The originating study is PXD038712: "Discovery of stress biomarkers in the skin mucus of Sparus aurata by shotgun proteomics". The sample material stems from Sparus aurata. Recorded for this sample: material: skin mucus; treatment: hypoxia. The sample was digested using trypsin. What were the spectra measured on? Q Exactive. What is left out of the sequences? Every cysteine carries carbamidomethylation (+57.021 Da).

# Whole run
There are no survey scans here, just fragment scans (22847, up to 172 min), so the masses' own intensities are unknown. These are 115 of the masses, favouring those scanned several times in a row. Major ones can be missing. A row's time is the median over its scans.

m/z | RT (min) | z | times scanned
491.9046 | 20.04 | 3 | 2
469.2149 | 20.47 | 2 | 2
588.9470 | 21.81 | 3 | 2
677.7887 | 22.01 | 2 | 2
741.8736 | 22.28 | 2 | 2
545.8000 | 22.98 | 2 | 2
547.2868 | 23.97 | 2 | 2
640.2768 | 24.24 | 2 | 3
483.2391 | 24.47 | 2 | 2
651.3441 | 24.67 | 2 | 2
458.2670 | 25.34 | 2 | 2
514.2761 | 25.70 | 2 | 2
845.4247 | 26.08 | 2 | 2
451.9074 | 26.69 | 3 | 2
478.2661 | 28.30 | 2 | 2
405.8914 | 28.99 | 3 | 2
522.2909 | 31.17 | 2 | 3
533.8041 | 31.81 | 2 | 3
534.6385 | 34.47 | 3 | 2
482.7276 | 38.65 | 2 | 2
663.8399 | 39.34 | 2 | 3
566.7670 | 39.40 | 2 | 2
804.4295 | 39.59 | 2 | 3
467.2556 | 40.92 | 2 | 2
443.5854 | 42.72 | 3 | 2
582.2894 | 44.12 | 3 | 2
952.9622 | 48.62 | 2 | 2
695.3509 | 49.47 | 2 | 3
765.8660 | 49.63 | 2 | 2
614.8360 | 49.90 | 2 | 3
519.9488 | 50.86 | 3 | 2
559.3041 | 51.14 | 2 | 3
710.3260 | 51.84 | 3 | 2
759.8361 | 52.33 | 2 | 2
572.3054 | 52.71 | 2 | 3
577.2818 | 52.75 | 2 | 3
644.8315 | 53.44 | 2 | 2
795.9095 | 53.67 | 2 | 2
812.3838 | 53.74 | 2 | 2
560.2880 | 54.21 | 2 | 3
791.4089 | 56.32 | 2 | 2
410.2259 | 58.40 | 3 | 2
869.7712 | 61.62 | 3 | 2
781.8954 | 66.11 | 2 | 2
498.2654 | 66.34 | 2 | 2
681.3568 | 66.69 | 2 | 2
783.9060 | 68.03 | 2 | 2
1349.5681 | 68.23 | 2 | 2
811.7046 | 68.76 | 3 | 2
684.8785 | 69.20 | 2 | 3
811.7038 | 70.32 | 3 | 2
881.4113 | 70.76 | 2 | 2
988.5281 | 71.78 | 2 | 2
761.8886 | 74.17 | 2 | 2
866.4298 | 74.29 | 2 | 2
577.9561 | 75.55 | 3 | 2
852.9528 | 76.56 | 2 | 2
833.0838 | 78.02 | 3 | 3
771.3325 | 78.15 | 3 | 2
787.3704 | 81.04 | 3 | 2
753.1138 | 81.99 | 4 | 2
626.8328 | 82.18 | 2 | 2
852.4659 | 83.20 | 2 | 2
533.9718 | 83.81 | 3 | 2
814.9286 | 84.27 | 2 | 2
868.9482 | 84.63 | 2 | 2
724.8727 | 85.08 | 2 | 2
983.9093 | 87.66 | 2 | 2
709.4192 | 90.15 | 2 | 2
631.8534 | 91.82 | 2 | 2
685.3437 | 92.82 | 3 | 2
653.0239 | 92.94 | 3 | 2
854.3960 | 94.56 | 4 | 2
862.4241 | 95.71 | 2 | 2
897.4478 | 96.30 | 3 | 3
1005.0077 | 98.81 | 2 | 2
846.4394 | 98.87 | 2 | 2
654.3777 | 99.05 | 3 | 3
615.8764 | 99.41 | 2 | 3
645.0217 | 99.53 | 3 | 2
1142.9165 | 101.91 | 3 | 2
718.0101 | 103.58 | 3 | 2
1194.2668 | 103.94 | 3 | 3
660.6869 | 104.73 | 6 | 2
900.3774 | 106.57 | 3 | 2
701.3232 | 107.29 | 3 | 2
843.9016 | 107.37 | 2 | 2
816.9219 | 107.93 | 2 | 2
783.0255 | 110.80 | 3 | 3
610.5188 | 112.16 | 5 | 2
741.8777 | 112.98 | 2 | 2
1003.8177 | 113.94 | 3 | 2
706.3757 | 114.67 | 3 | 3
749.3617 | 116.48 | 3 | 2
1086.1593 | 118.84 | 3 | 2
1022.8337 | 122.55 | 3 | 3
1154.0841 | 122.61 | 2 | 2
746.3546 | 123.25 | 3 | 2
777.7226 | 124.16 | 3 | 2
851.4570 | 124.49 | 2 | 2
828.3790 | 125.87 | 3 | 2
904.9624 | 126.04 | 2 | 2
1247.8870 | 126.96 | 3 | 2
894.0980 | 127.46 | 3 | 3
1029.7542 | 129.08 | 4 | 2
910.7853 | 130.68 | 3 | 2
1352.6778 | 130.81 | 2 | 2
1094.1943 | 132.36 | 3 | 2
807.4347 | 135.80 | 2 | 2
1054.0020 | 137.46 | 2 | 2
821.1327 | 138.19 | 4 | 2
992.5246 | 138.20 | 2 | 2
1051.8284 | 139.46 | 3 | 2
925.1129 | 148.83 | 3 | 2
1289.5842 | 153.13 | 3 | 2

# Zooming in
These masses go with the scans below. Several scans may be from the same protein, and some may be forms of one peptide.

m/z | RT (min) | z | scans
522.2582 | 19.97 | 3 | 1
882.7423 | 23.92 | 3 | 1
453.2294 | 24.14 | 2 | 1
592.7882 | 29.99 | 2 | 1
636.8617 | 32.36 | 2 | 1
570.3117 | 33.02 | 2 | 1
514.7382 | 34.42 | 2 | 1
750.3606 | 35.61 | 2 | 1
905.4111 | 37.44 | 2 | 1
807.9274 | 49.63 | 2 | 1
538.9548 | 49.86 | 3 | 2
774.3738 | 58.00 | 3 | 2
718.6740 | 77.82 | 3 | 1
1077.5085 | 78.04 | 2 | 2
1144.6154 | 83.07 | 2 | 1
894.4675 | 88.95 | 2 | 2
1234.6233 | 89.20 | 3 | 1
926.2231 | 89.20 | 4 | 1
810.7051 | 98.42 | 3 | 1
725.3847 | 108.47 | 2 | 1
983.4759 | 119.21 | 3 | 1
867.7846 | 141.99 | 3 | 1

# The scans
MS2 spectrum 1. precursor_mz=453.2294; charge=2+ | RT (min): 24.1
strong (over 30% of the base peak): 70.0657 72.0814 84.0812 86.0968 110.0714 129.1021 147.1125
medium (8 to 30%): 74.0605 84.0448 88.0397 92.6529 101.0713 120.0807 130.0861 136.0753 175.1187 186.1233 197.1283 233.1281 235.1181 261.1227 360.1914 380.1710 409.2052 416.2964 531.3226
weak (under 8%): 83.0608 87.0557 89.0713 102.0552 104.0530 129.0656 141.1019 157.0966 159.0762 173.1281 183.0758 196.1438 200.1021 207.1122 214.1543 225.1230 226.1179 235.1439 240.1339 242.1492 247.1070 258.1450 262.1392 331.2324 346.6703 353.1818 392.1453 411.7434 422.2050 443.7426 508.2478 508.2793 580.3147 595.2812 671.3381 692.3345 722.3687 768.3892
Peak labels: y1 at 147.1125 | y2 at 262.1392 | y3 at 409.2052 | y4 at 508.2793 | y5 at 671.3381 | y6 at 768.3892 | b2 at 235.1181 | b6(2+) at 380.1710 | y1-H2O at 129.1021 | y1-NH3 at 130.0861 | int. PY-CO at 233.1281 | int. PY at 261.1227 | int. PYV at 360.1914 | immonium P at 70.0657 | immonium V at 72.0814 | immonium K-NH3 at 84.0812 | immonium D at 88.0397 | immonium H at 110.0714 | immonium F at 120.0807 | immonium Y at 136.0753
Peptide matches:
1) HPYVFDK [confident]
Protein: NACHT domain-containing protein (A0A671WF72)

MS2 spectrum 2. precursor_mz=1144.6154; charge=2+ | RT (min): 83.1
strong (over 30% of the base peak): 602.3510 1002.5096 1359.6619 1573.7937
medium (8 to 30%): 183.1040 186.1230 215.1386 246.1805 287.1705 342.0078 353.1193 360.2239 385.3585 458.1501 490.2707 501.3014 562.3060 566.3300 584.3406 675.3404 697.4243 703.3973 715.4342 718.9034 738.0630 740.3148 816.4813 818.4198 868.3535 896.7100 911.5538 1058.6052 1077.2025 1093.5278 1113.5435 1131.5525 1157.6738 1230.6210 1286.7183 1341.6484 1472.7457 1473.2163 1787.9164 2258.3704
Peak labels: y2 at 246.1805 | y3 at 360.2239 | y6 at 703.3973 | y7 at 818.4198 | y9 at 1002.5096 | y10 at 1131.5525 | y11 at 1230.6210 | y12 at 1359.6619 | y13 at 1472.7457 | y14 at 1573.7937 | y16 at 1787.9164 | b2 at 215.1386 | b5 at 501.3014 | b6 at 602.3510 | b7 at 715.4342 | b8 at 816.4813 | b10 at 1058.6052 | b11 at 1157.6738 | b12 at 1286.7183 | y10-H2O at 1113.5435 | y12-H2O at 1341.6484 | b6-H2O at 584.3406 | b7-H2O at 697.4243 | b9-H2O at 911.5538 | int. GK at 186.1230 | int. TGK at 287.1705
Peptide matches:
1) TLTGKTITLEVEPSDTIENVK [confident]
Protein: Ubiquitin-ribosomal protein eS31 fusion protein (rps27a, A0A671YIW1)

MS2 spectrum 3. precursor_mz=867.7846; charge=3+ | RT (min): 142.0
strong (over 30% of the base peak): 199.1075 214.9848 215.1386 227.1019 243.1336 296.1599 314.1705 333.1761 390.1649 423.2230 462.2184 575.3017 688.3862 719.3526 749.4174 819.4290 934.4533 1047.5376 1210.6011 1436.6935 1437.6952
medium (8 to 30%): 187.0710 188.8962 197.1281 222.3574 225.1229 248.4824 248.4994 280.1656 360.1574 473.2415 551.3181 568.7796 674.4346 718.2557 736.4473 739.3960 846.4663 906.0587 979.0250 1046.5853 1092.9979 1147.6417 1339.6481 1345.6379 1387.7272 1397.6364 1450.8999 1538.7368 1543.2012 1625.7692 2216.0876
Peak labels: y3 at 333.1761 | y4 at 462.2184 | y5 at 575.3017 | y6 at 688.3862 | y7 at 819.4290 | y8 at 934.4533 | y9 at 1047.5376 | y10 at 1210.6011 | y11 at 1339.6481 | y12 at 1436.6935 | b2 at 243.1336 | b3 at 314.1705 | b2-H2O at 225.1229 | b3-H2O at 296.1599 | b7-H2O at 749.4174 | b8-H2O at 846.4663 | b10-H2O at 1046.5853 | b11-H2O at 1147.6417 | a2 at 215.1386 | int. EG at 187.0710 | int. TP at 199.1075 | int. PE at 227.1019 | int. IDM at 360.1574 | int. PEY at 390.1649 | int. PDPL at 423.2230 | int. IDML at 473.2415 | y12 isotope at 1437.6952
Peptide matches:
1) EIALKPDPLSTPEYIDMLIEGEK [confident]
Protein: a variant or close relative of NACHT domain-containing protein (A0A671WF72)

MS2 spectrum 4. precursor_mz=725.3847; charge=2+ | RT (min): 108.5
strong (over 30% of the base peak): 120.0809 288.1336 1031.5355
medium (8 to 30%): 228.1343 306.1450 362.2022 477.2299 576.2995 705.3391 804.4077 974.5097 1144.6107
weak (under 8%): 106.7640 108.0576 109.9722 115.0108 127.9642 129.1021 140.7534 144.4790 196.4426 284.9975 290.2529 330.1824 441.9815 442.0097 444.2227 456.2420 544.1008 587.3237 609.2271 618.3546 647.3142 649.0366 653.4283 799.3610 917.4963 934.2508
Peak labels: y4 at 362.2022 | y5 at 477.2299 | y6 at 576.2995 | y7 at 705.3391 | y8 at 804.4077 | y9 at 917.4963 | y10 at 974.5097 | y11 at 1031.5355 | y12 at 1144.6107 | b3 at 306.1450 | y1-H2O at 129.1021 | b3-H2O at 288.1336 | int. LGG at 228.1343 | immonium F at 120.0809
Peptide matches:
1) ASFLGGLVEVDGSAK [confident]
Protein: NACHT domain-containing protein (A0A671WF72)

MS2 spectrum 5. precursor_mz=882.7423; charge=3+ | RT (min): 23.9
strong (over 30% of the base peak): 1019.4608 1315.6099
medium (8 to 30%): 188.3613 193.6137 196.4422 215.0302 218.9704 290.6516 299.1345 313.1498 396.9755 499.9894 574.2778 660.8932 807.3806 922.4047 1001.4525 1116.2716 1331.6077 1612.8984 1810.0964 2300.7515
Peak labels: y9 at 807.3806 | y10 at 922.4047 | y11 at 1019.4608 | y14 at 1331.6077 | b6 at 574.2778 | b13 at 1315.6099 | y11-H2O at 1001.4525 | b4-H2O at 299.1345 | int. PQS at 313.1498
Peptide matches:
1) GASTKEPQSNSLDPSQPDGTDSGTAAK [tentative]
Protein: RNA helicase (IFIH1, A0A671Y2L6), if the peptide is right

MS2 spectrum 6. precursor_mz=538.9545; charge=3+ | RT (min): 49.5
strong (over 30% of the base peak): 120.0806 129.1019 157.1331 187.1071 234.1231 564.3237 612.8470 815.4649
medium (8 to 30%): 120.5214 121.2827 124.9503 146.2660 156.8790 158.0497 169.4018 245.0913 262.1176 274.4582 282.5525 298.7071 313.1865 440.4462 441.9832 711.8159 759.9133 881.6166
Peak labels: y7 at 815.4649 | y10(2+) at 564.3237 | y11(2+) at 612.8470 | b2 at 262.1176 | b2-NH3 at 245.0913 | a2 at 234.1231 | int. PSK at 313.1865 | immonium F at 120.0806
Peptide matches:
1) NFEPPSKPETLTVR [fairly confident]
Protein: NACHT domain-containing protein (A0A671WF72)

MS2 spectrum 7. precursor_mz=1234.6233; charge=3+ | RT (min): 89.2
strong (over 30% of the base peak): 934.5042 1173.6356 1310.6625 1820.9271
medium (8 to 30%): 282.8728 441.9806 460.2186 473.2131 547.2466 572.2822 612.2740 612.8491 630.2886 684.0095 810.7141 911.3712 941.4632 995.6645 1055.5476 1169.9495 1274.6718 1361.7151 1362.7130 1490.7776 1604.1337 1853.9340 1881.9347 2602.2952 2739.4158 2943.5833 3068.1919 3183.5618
Peak labels: y10 at 934.5042 | y13 at 1173.6356 | y14 at 1274.6718 | y15 at 1361.7151 | y19 at 1820.9271 | b9 at 1055.5476 | b12 at 1310.6625 | b17 at 1881.9347 | b17(2+) at 941.4632 | a17 at 1853.9340 | int. PAYQ at 460.2186 | int. PNFN at 473.2131 | int. PAYQS at 547.2466 | int. PNFNV at 572.2822 | y15 isotope at 1362.7130
Peptide matches:
1) ELQQSIAREPSAPNFNVPAYQSTPAAPAAGPTPAPR [tentative]
Protein: Programmed cell death 6-interacting protein (pdcd6ip, A0A671U1Q6), if the peptide is right

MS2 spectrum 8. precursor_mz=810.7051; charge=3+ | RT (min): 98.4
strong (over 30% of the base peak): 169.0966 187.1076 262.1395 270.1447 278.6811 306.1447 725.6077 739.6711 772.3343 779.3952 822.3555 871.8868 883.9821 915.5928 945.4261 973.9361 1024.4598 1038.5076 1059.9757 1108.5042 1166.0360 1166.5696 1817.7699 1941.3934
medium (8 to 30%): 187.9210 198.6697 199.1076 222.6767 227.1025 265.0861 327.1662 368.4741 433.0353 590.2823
Peak labels: y2 at 262.1395 | y14(2+) at 822.3555 | y15(2+) at 871.8868 | y16(2+) at 945.4261 | y17(2+) at 973.9361 | y18(2+) at 1024.4598 | y19(2+) at 1059.9757 | y20(2+) at 1108.5042 | a2 at 187.1076 | int. PAT at 270.1447 | int. TGF at 306.1447 | int. PATG at 327.1662
Peptide matches:
1) VDPATGFVTGGNRFNCGTWMDK [fairly confident]
Protein: Glycogen debranching enzyme (AGL, A0A671UFB2)

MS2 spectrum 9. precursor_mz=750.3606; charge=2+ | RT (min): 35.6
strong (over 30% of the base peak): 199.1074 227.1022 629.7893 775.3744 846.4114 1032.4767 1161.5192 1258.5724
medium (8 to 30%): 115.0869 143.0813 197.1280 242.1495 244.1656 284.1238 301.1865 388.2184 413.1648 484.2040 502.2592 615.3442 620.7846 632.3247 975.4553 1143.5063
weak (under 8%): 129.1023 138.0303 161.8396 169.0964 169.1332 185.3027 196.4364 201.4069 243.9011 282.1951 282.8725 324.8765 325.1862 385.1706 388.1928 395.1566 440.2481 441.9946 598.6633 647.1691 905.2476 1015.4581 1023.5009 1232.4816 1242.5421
Peak labels: y2 at 244.1656 | y3 at 301.1865 | y4 at 388.2184 | y5 at 502.2592 | y6 at 615.3442 | y7 at 775.3744 | y7(2+) at 388.1928 | y8 at 846.4114 | y9 at 975.4553 | y10 at 1032.4767 | y11 at 1161.5192 | y12 at 1258.5724 | y12(2+) at 629.7893 | b2 at 143.0813 | b3 at 242.1495 | y1-H2O at 129.1023 | y10-NH3 at 1015.4581 | y11-H2O at 1143.5063 | y12-H2O(2+) at 620.7846 | a2 at 115.0869 | int. VP-CO at 169.1332 | int. VP at 197.1280 | int. PE-CO at 199.1074 | int. PE at 227.1022 | int. PEG at 284.1238 | int. PEGE at 413.1648 | int. PEGEA at 484.2040
Peptide matches:
1) AAVPEGEACLNSGPK [confident]
Protein: a variant or close relative of C-type lectin domain-containing protein (LOC115589121, A0A671TQJ0)

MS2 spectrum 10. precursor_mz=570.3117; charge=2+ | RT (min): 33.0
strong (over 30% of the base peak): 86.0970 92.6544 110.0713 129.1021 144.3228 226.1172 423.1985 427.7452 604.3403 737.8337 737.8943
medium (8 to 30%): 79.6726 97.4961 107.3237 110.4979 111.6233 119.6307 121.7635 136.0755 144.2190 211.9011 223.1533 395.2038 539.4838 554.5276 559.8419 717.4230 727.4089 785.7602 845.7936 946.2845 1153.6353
Peak labels: y5 at 604.3403 | y6 at 717.4230 | y7(2+) at 427.7452 | b4 at 423.1985 | a4 at 395.2038 | immonium L/I at 86.0970 | immonium H at 110.0713
Peptide matches:
1) LGDHITNLTR [fairly confident]
Protein: Ferritin (LOC115576013, A0A671X9N9)

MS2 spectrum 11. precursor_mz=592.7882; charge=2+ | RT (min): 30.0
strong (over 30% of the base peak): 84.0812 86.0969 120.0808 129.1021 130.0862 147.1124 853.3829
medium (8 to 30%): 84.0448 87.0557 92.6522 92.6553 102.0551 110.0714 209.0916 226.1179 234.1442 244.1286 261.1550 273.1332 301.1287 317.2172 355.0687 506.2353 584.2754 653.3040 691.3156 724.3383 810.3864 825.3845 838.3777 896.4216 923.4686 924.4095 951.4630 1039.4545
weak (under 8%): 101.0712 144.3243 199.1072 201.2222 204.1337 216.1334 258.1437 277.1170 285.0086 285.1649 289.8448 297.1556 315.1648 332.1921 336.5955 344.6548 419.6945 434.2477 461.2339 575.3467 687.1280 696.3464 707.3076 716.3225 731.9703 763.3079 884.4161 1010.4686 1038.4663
Peak labels: y1 at 147.1124 | y2 at 261.1550 | y3 at 332.1921 | y4 at 461.2339 | b4 at 506.2353 | b5 at 653.3040 | b6 at 724.3383 | b7 at 853.3829 | b9 at 1038.4663 | y1-H2O at 129.1021 | y1-NH3 at 130.0862 | y2-NH3 at 244.1286 | y3-NH3 at 315.1648 | b6-NH3 at 707.3076 | a6 at 696.3464 | a7 at 825.3845 | a9 at 1010.4686 | precursor-NH3(2+) at 584.2754 | immonium E-H2O at 84.0448 | immonium K-NH3 at 84.0812 | immonium N at 87.0557 | immonium E at 102.0551 | immonium F at 120.0808
Peptide matches:
1) RFSDFAEANK [confident]
Protein: a variant or close relative of NACHT domain-containing protein (A0A671WF72)

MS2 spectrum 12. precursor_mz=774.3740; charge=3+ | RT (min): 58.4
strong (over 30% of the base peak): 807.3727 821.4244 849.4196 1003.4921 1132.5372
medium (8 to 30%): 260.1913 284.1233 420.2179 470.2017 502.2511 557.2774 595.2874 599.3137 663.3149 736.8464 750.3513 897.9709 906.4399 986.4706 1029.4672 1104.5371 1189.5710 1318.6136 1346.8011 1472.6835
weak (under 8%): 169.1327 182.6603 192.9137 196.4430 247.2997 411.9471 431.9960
Peak labels: y10 at 1003.4921 | y10(2+) at 502.2511 | b12 at 1189.5710 | b12(2+) at 595.2874 | b13 at 1318.6136 | y10-NH3 at 986.4706
Peptide matches:
1) SATQIKTETDGGESGGSEPARSR [tentative]
Protein: Zinc finger protein OZF-like (LOC115570698, A0A671XAY5), if the peptide is right

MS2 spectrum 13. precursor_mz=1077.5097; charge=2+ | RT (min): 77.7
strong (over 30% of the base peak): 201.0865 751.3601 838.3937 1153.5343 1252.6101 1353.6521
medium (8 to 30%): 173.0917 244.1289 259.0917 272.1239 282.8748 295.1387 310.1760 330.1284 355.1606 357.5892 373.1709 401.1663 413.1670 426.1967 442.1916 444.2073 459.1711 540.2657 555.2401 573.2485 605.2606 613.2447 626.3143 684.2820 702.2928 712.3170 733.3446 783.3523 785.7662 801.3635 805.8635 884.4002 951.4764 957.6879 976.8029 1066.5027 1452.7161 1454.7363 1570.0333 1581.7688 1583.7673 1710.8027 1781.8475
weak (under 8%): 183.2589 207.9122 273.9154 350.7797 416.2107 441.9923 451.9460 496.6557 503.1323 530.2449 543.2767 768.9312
Peak labels: y2 at 310.1760 | y4 at 540.2657 | y6 at 751.3601 | y7 at 838.3937 | y8 at 951.4764 | y9 at 1066.5027 | y10 at 1153.5343 | y11 at 1252.6101 | y12 at 1353.6521 | y13 at 1452.7161 | y14 at 1581.7688 | y15 at 1710.8027 | y16 at 1781.8475 | b2 at 173.0917 | b3 at 244.1289 | b4 at 373.1709 | b5 at 444.2073 | b6 at 573.2485 | b7 at 702.2928 | b8 at 801.3635 | y6-H2O at 733.3446 | b4-H2O at 355.1606 | b5-H2O at 426.1967 | b6-H2O at 555.2401 | b7-H2O at 684.2820 | b8-H2O at 783.3523 | b9-H2O at 884.4002 | a5 at 416.2107 | int. AE at 201.0865 | int. EE at 259.0917 | int. AAE at 272.1239 | int. EAE at 330.1284 | int. AEAE at 401.1663 | int. PNTE at 442.1916 | int. EAEE at 459.1711
Peptide matches:
1) TAAEAEEVTVSDLSPNTEYK [confident]
Protein: NACHT domain-containing protein (A0A671WF72)

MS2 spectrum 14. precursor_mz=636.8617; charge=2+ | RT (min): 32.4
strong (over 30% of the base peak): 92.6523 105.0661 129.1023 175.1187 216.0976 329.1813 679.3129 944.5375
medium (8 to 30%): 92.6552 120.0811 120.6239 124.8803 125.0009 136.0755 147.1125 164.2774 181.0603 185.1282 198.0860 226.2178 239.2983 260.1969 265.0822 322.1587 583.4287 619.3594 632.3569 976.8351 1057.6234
Peak labels: y1 at 147.1125 | y5 at 632.3569 | y8 at 944.5375 | y9 at 1057.6234 | b2 at 216.0976 | b3 at 329.1813 | y1-H2O at 129.1023 | b2-H2O at 198.0860
Peptide matches:
1) SQLAQLEEVKK [fairly confident]
Protein: Programmed cell death 6-interacting protein (pdcd6ip, A0A671U1Q6)

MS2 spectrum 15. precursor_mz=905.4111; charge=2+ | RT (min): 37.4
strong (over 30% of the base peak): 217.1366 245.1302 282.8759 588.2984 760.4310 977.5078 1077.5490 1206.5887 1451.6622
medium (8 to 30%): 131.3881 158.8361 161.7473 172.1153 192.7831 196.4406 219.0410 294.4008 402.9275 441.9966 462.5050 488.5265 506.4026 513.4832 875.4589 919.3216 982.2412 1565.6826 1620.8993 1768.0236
Peak labels: y6 at 760.4310 | y7 at 875.4589 | y9 at 1077.5490 | y10 at 1206.5887 | y13 at 1565.6826 | b2 at 245.1302 | a2 at 217.1366
Peptide matches:
1) MLDDEETTDNELRTK [fairly confident]
Protein: Programmed cell death 6-interacting protein (pdcd6ip, A0A671U1Q6)

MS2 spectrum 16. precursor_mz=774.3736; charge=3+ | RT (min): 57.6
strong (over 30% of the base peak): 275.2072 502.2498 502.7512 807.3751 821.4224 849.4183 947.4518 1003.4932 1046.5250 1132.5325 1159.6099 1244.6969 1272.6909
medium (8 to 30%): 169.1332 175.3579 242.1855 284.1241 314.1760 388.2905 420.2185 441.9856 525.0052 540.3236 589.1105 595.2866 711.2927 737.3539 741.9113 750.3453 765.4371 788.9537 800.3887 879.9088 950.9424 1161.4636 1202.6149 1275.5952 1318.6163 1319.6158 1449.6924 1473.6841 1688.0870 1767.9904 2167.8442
Peak labels: y10 at 1003.4932 | y10(2+) at 502.2498 | b11 at 1132.5325 | b12(2+) at 595.2866 | b13 at 1318.6163 | y10(2+) isotope at 502.7512 | b13 isotope at 1319.6158
Peptide matches:
1) SATQIKTETDGGESGGSEPARSR [tentative]
Protein: Zinc finger protein OZF-like (LOC115570698, A0A671XAY5), if the peptide is right
Further peaks fit a co-eluting peptide: RATVENEFVLLKK, 2+, precursor 773.95. Ions: y2 at 275.2072 | y3 at 388.2905 | b7 at 800.3887 | b9 at 1046.5250 | b10 at 1159.6099 | b11 at 1272.6909

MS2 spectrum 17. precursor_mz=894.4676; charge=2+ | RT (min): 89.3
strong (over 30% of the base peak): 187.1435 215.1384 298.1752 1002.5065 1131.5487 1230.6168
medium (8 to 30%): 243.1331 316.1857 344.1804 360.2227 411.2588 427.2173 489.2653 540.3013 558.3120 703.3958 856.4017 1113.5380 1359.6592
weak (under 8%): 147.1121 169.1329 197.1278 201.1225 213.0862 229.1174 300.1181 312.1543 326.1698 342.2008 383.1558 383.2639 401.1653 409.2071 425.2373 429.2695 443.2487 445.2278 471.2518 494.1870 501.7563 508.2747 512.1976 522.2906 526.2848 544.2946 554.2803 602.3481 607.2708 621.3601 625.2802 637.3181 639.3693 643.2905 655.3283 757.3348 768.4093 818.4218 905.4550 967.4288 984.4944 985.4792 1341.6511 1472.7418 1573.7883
Compared with scan 2, this peptide measures about 500.30 Da lighter. Shared peaks include that scan's y6, y7, y9, y10, y11, y12, y13 and y14. Shifted by that mass: scan 2's b8 to 316.1857 (b3 here), b10 to 558.3120 (b5 here).
Peak labels: y1 at 147.1121 | y3 at 360.2227 | y4 at 489.2653 | y5 at 602.3481 | y6 at 703.3958 | y7 at 818.4218 | y8 at 905.4550 | y9 at 1002.5065 | y9(2+) at 501.7563 | y10 at 1131.5487 | y11 at 1230.6168 | y12 at 1359.6592 | y13 at 1472.7418 | y14 at 1573.7883 | b2 at 215.1384 | b3 at 316.1857 | b4 at 429.2695 | b5 at 558.3120 | y4-H2O at 471.2518 | y9-H2O at 984.4944 | y9-NH3 at 985.4792 | y10-H2O at 1113.5380 | y12-H2O at 1341.6511 | b2-H2O at 197.1278 | b3-H2O at 298.1752 | b4-H2O at 411.2588 | b5-H2O at 540.3013 | b6-H2O at 639.3693 | b7-H2O at 768.4093 | a2 at 187.1435 | int. EV-CO at 201.1225 | int. EV at 229.1174 | int. LE at 243.1331 | int. PSD at 300.1181 | int. VEP at 326.1698 | int. LEV at 342.2008 | int. TLE at 344.1804 | int. PSDT at 401.1653 | int. TLEV at 443.2487 | int. PSDTIE at 643.2905
Peptide matches:
1) TITLEVEPSDTIENVK [confident]
Protein: Ubiquitin-ribosomal protein eS31 fusion protein (rps27a, A0A671YIW1)

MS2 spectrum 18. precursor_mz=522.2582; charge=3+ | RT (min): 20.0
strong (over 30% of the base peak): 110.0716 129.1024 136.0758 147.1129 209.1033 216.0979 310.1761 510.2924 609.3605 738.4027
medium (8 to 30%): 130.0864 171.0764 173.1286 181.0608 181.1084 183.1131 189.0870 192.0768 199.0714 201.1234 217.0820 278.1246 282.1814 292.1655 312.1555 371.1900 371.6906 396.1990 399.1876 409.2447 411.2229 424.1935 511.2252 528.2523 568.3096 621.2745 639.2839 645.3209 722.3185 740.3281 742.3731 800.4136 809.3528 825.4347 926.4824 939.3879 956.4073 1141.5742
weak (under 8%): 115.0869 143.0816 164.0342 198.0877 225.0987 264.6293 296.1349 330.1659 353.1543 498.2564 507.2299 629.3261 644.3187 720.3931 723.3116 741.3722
Peak labels: y1 at 147.1129 | y2 at 310.1761 | y3 at 409.2447 | y4 at 510.2924 | y5 at 609.3605 | y6 at 738.4027 | y7 at 825.4347 | y8 at 926.4824 | y10 at 1141.5742 | b2 at 216.0979 | b4 at 424.1935 | b5 at 511.2252 | b6 at 639.2839 | b7 at 740.3281 | b9 at 956.4073 | y1-H2O at 129.1024 | y1-NH3 at 130.0864 | y2-H2O at 292.1655 | y6-H2O at 720.3931 | b2-H2O at 198.0877 | b2-NH3 at 199.0714 | b6-H2O at 621.2745 | b7-H2O at 722.3185 | b7-NH3 at 723.3116 | b8-H2O at 809.3528 | b9-NH3 at 939.3879 | a4 at 396.1990 | int. TS-H2O at 171.0764 | int. VT-CO at 173.1286 | int. AH-CO at 181.1084 | int. VT-H2O at 183.1131 | int. TS at 189.0870 | int. VT at 201.1234 | int. AH at 209.1033 | int. SE at 217.0820 | int. HS at 225.0987 | int. AHS-H2O at 278.1246 | int. AHS at 296.1349 | int. EVT-H2O at 312.1555 | int. EVT at 330.1659 | int. HSQ at 353.1543 | immonium H at 110.0716 | immonium Y at 136.0758
Peptide matches:
1) SQAHSQTSEVTVYK [confident]
Protein: NACHT domain-containing protein (A0A671WF72)

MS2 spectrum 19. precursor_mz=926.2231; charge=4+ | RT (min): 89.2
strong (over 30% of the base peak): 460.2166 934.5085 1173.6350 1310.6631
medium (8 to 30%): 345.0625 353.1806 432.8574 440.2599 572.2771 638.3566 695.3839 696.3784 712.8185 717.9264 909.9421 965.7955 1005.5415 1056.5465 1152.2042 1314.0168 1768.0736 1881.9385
Peak labels: y4 at 440.2599 | y6 at 638.3566 | y7 at 695.3839 | y10 at 934.5085 | y11 at 1005.5415 | y13 at 1173.6350 | b12 at 1310.6631 | b17 at 1881.9385 | b3-H2O at 353.1806 | int. PAYQ at 460.2166 | int. PNFNV at 572.2771
Peptide matches:
1) ELQQSIAREPSAPNFNVPAYQSTPAAPAAGPTPAPR [tentative]
Protein: Programmed cell death 6-interacting protein (pdcd6ip, A0A671U1Q6), if the peptide is right

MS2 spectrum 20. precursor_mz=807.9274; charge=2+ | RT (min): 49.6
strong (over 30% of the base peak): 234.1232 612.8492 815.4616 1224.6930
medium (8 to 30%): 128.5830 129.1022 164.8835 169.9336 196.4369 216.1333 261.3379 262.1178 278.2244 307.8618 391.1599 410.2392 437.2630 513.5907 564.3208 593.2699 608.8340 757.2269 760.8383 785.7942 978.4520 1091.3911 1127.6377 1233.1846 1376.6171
The same neutral mass as scan 6, in a different charge state and at about the same time. Recurring here: scan 6's b2, y7, y10(2+) and y11(2+).
Peak labels: y7 at 815.4616 | y10 at 1127.6377 | y10(2+) at 564.3208 | y11 at 1224.6930 | y11(2+) at 612.8492 | b2 at 262.1178 | b3 at 391.1599 | a2 at 234.1232 | int. SK at 216.1333 | int. PPSK at 410.2392
Peptide matches:
1) NFEPPSKPETLTVR [fairly confident]
Protein: NACHT domain-containing protein (A0A671WF72)

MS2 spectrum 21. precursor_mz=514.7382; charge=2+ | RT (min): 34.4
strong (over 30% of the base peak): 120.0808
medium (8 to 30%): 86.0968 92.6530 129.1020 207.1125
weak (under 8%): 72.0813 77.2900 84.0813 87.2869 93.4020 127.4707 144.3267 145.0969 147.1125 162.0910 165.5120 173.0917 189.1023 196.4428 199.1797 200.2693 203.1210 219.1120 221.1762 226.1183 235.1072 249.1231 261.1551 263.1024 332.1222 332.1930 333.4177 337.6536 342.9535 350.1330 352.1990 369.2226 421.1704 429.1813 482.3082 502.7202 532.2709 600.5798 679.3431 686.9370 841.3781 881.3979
Against scan 11, the neutral mass is about 156.10 Da lighter. Recurring here: that scan's y1, y2 and y3. Shifted by that mass: that scan's b4 to 350.1330 (b3 here).
Peak labels: y1 at 147.1125 | y2 at 261.1551 | y3 at 332.1930 | y5 at 532.2709 | y6 at 679.3431 | y8 at 881.3979 | b2 at 235.1072 | b3 at 350.1330 | y1-H2O at 129.1020 | b3-H2O at 332.1222 | a2 at 207.1125 | int. FA at 219.1120 | int. DF at 263.1024 | int. SDFA at 421.1704 | immonium K-NH3 at 84.0813 | immonium F at 120.0808
Peptide matches:
1) FSDFAEANK [confident]
Protein: NACHT domain-containing protein (A0A671WF72)

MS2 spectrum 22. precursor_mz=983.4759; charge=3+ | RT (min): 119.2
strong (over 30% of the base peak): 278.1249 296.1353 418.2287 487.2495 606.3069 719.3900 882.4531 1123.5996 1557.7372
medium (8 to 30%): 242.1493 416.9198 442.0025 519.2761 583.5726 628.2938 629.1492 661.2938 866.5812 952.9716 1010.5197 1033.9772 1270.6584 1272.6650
Peak labels: y4 at 418.2287 | y5 at 519.2761 | y6 at 606.3069 | y7 at 719.3900 | y8 at 882.4531 | y9 at 1010.5197 | y10 at 1123.5996 | y11 at 1270.6584 | b5 at 487.2495 | b19(2+) at 1033.9772 | int. LQ at 242.1493 | int. PLDSQS at 628.2938
Peptide matches:
1) SKDGVPLDSQSEGTNYFLQYISTPSSK [fairly confident]
Protein: Ran-binding protein 3 (RANBP3, A0A671YWR8)

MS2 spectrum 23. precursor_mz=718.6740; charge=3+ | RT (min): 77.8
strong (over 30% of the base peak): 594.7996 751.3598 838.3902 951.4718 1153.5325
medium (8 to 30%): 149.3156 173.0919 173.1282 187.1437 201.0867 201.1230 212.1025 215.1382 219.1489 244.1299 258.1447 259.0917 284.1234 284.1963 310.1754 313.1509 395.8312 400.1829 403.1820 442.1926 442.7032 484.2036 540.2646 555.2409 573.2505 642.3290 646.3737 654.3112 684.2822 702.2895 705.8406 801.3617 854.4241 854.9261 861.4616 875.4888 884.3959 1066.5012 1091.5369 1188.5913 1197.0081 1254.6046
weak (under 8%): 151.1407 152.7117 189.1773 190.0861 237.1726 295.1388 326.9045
Same neutral mass as scan 13, in a different charge state and at about the same time. The peaks in common include that scan's b8, y2, y4, y6, y7, y8, y9 and y10.
Peak labels: y2 at 310.1754 | y4 at 540.2646 | y5 at 654.3112 | y6 at 751.3598 | y7 at 838.3902 | y8 at 951.4718 | y9 at 1066.5012 | y10 at 1153.5325 | b2 at 173.0919 | b3 at 244.1299 | b6 at 573.2505 | b7 at 702.2895 | b8 at 801.3617 | b6-H2O at 555.2409 | b7-H2O at 684.2822 | b9-H2O at 884.3959 | int. VT-CO at 173.1282 | int. AE at 201.0867 | int. VT at 201.1230 | int. PN at 212.1025 | int. EE at 259.0917 | int. PNT-H2O at 295.1388 | int. PNT at 313.1509 | int. SPNT at 400.1829 | int. TVSD at 403.1820 | int. PNTE at 442.1926
Peptide matches:
1) TAAEAEEVTVSDLSPNTEYK [confident]
Protein: NACHT domain-containing protein (A0A671WF72)

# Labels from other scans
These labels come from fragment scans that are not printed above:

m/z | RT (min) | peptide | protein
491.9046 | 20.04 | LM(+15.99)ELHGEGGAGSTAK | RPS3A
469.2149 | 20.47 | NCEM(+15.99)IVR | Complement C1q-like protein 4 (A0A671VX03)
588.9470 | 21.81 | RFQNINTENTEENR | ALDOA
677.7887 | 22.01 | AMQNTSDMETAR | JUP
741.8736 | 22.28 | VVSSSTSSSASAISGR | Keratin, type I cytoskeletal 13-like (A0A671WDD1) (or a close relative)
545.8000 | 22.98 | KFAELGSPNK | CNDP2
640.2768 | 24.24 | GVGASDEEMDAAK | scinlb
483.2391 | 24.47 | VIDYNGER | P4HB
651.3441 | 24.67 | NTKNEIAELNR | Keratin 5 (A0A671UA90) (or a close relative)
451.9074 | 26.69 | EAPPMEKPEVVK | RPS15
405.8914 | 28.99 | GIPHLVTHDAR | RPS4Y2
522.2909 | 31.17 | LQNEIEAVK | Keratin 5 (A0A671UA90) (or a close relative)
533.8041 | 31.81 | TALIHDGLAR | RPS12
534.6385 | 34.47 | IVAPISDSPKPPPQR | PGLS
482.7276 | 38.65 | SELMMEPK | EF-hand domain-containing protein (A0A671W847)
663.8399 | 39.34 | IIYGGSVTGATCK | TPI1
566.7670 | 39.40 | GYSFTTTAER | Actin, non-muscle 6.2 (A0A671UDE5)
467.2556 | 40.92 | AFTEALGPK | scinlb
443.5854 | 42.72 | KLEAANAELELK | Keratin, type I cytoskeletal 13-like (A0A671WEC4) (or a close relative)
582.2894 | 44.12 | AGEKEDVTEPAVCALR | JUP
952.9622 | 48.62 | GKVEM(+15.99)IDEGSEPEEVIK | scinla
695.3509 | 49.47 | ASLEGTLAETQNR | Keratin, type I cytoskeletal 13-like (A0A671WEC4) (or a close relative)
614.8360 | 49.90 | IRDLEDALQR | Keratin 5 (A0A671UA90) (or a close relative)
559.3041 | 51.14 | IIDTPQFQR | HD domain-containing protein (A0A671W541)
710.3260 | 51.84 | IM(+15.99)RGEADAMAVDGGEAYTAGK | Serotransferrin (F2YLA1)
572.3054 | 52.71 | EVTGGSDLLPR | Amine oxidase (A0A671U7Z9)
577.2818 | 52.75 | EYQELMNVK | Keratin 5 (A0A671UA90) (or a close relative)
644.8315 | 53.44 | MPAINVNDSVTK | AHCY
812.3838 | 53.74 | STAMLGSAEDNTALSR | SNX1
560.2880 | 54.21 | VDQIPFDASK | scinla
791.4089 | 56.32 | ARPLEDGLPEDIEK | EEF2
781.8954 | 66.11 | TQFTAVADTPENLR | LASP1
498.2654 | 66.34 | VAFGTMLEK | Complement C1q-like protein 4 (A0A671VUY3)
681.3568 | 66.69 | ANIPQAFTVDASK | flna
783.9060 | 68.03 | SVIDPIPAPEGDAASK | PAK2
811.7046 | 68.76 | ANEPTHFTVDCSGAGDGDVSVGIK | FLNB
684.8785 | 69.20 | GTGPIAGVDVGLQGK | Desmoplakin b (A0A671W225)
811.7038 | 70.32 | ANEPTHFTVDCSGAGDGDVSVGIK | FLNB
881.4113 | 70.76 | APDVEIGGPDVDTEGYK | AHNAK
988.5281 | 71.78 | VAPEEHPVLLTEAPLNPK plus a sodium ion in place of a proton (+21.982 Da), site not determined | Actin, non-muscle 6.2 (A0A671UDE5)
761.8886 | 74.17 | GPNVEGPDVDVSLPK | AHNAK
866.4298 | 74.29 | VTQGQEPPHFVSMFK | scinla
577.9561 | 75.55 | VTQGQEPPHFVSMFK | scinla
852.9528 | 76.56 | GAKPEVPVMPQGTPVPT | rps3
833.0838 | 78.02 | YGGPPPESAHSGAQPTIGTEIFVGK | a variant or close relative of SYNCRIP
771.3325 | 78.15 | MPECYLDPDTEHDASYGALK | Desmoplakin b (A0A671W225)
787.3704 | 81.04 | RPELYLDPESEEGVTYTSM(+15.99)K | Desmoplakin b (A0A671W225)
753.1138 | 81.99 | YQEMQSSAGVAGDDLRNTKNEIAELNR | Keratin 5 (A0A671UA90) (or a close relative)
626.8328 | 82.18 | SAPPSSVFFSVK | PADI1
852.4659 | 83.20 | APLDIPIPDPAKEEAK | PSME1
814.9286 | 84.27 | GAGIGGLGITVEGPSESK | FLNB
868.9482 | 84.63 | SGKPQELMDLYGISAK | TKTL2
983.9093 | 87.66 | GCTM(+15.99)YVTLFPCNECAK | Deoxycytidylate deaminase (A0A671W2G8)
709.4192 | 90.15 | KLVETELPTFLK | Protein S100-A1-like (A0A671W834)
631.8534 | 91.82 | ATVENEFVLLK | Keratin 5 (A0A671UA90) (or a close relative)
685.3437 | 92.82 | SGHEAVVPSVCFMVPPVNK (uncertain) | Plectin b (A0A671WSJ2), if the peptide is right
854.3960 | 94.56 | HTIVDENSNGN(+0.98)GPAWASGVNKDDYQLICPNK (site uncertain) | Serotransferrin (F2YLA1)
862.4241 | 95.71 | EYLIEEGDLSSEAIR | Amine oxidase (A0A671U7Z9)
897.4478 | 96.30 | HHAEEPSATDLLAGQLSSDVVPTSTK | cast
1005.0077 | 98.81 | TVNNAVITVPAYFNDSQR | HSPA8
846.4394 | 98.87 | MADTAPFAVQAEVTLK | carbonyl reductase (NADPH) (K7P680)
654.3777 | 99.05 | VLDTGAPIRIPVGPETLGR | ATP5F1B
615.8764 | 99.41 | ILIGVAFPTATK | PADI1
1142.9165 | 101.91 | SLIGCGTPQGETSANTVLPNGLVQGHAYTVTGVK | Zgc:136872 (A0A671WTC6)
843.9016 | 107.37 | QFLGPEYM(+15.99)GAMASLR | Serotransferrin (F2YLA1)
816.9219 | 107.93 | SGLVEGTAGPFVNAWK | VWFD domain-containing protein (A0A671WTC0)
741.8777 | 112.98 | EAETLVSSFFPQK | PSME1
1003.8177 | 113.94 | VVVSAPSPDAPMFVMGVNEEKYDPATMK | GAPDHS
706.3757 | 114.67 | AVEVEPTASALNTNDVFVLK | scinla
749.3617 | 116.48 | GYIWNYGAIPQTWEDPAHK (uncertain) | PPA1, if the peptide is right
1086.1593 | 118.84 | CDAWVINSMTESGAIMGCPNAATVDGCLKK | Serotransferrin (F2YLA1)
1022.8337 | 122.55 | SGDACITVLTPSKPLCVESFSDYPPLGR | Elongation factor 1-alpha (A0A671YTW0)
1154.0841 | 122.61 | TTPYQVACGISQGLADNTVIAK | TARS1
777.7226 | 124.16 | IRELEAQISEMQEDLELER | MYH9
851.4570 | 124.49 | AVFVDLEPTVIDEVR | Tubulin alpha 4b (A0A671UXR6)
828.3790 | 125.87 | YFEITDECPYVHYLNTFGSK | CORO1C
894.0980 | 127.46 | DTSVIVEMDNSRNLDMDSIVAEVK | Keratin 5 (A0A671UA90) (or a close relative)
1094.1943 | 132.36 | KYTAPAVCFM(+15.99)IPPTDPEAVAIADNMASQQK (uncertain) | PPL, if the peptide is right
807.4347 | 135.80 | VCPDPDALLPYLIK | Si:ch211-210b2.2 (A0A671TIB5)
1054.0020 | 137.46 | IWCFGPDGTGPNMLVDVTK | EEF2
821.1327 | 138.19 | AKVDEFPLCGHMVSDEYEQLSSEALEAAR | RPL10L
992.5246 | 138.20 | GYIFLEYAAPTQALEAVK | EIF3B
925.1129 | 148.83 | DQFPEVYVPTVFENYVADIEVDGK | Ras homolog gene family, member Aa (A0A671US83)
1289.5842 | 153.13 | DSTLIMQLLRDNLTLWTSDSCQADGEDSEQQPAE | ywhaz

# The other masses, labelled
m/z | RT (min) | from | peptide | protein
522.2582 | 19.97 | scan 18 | SQAHSQTSEVTVYK | NACHT domain-containing protein (A0A671WF72)
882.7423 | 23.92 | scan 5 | GASTKEPQSNSLDPSQPDGTDSGTAAK (uncertain) | IFIH1, if the peptide is right
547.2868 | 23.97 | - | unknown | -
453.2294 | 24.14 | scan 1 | HPYVFDK | NACHT domain-containing protein (A0A671WF72)
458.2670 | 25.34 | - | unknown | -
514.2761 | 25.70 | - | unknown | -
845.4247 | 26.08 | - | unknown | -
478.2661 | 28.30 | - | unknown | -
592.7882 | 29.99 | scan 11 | RFSDFAEANK | a variant or close relative of NACHT domain-containing protein (A0A671WF72)
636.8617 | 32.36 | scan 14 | SQLAQLEEVKK | pdcd6ip
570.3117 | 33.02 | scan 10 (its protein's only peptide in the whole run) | LGDHITNLTR | Ferritin (A0A671X9N9) (rests on one peptide)
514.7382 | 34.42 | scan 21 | FSDFAEANK | NACHT domain-containing protein (A0A671WF72)
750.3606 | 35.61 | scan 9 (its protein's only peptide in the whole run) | AAVPEGEACLNSGPK | a variant or close relative of C-type lectin domain-containing protein (A0A671TQJ0) (rests on one peptide)
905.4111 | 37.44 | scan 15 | MLDDEETTDNELRTK | pdcd6ip
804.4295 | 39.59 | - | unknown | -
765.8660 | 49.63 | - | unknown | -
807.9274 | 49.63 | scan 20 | NFEPPSKPETLTVR | NACHT domain-containing protein (A0A671WF72)
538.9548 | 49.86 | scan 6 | NFEPPSKPETLTVR | NACHT domain-containing protein (A0A671WF72)
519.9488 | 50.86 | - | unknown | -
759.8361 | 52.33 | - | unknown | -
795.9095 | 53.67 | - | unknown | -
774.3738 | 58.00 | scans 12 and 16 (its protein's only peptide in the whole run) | SATQIKTETDGGESGGSEPARSR (uncertain) | Zinc finger protein OZF-like (A0A671XAY5), if the peptide is right (rests on one peptide)
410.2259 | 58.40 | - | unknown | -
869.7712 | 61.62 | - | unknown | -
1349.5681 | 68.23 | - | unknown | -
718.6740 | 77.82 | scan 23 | TAAEAEEVTVSDLSPNTEYK | NACHT domain-containing protein (A0A671WF72)
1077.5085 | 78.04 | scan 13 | TAAEAEEVTVSDLSPNTEYK | NACHT domain-containing protein (A0A671WF72)
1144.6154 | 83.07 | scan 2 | TLTGKTITLEVEPSDTIENVK | rps27a
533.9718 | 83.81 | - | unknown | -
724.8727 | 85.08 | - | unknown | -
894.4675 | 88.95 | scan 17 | TITLEVEPSDTIENVK | rps27a
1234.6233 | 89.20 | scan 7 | ELQQSIAREPSAPNFNVPAYQSTPAAPAAGPTPAPR (uncertain) | pdcd6ip, if the peptide is right
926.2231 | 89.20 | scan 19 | ELQQSIAREPSAPNFNVPAYQSTPAAPAAGPTPAPR (uncertain) | pdcd6ip, if the peptide is right
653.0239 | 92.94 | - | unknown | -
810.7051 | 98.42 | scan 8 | VDPATGFVTGGNRFNCGTWMDK | AGL
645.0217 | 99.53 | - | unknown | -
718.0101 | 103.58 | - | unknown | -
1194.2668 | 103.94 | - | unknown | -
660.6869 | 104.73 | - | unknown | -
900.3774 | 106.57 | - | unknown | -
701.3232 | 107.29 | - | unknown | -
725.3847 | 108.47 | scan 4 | ASFLGGLVEVDGSAK | NACHT domain-containing protein (A0A671WF72)
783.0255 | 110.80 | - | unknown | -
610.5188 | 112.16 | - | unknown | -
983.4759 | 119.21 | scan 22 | SKDGVPLDSQSEGTNYFLQYISTPSSK | RANBP3
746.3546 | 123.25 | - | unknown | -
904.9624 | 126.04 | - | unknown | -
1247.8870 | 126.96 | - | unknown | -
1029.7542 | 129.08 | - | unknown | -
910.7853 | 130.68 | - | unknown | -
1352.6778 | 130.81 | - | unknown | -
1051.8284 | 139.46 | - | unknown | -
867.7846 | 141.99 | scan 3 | EIALKPDPLSTPEYIDMLIEGEK | a variant or close relative of NACHT domain-containing protein (A0A671WF72)

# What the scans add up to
- Scans 1, 3, 4, 6, 11, 13, 18, 20, 21 and 23: 8 peptides of NACHT domain-containing protein (A0A671WF72) or of its close relatives.
- Scans 2 and 17: 2 peptides of Ubiquitin-ribosomal protein eS31 fusion protein (rps27a, A0A671YIW1). These scans cover residues 47-67 of its 196 residues.
- Scans 14 and 15: 2 peptides of Programmed cell death 6-interacting protein (pdcd6ip, A0A671U1Q6). These scans cover residues 456-470 and 553-563 of its 935 residues. Scans 7 and 19 may belong here too.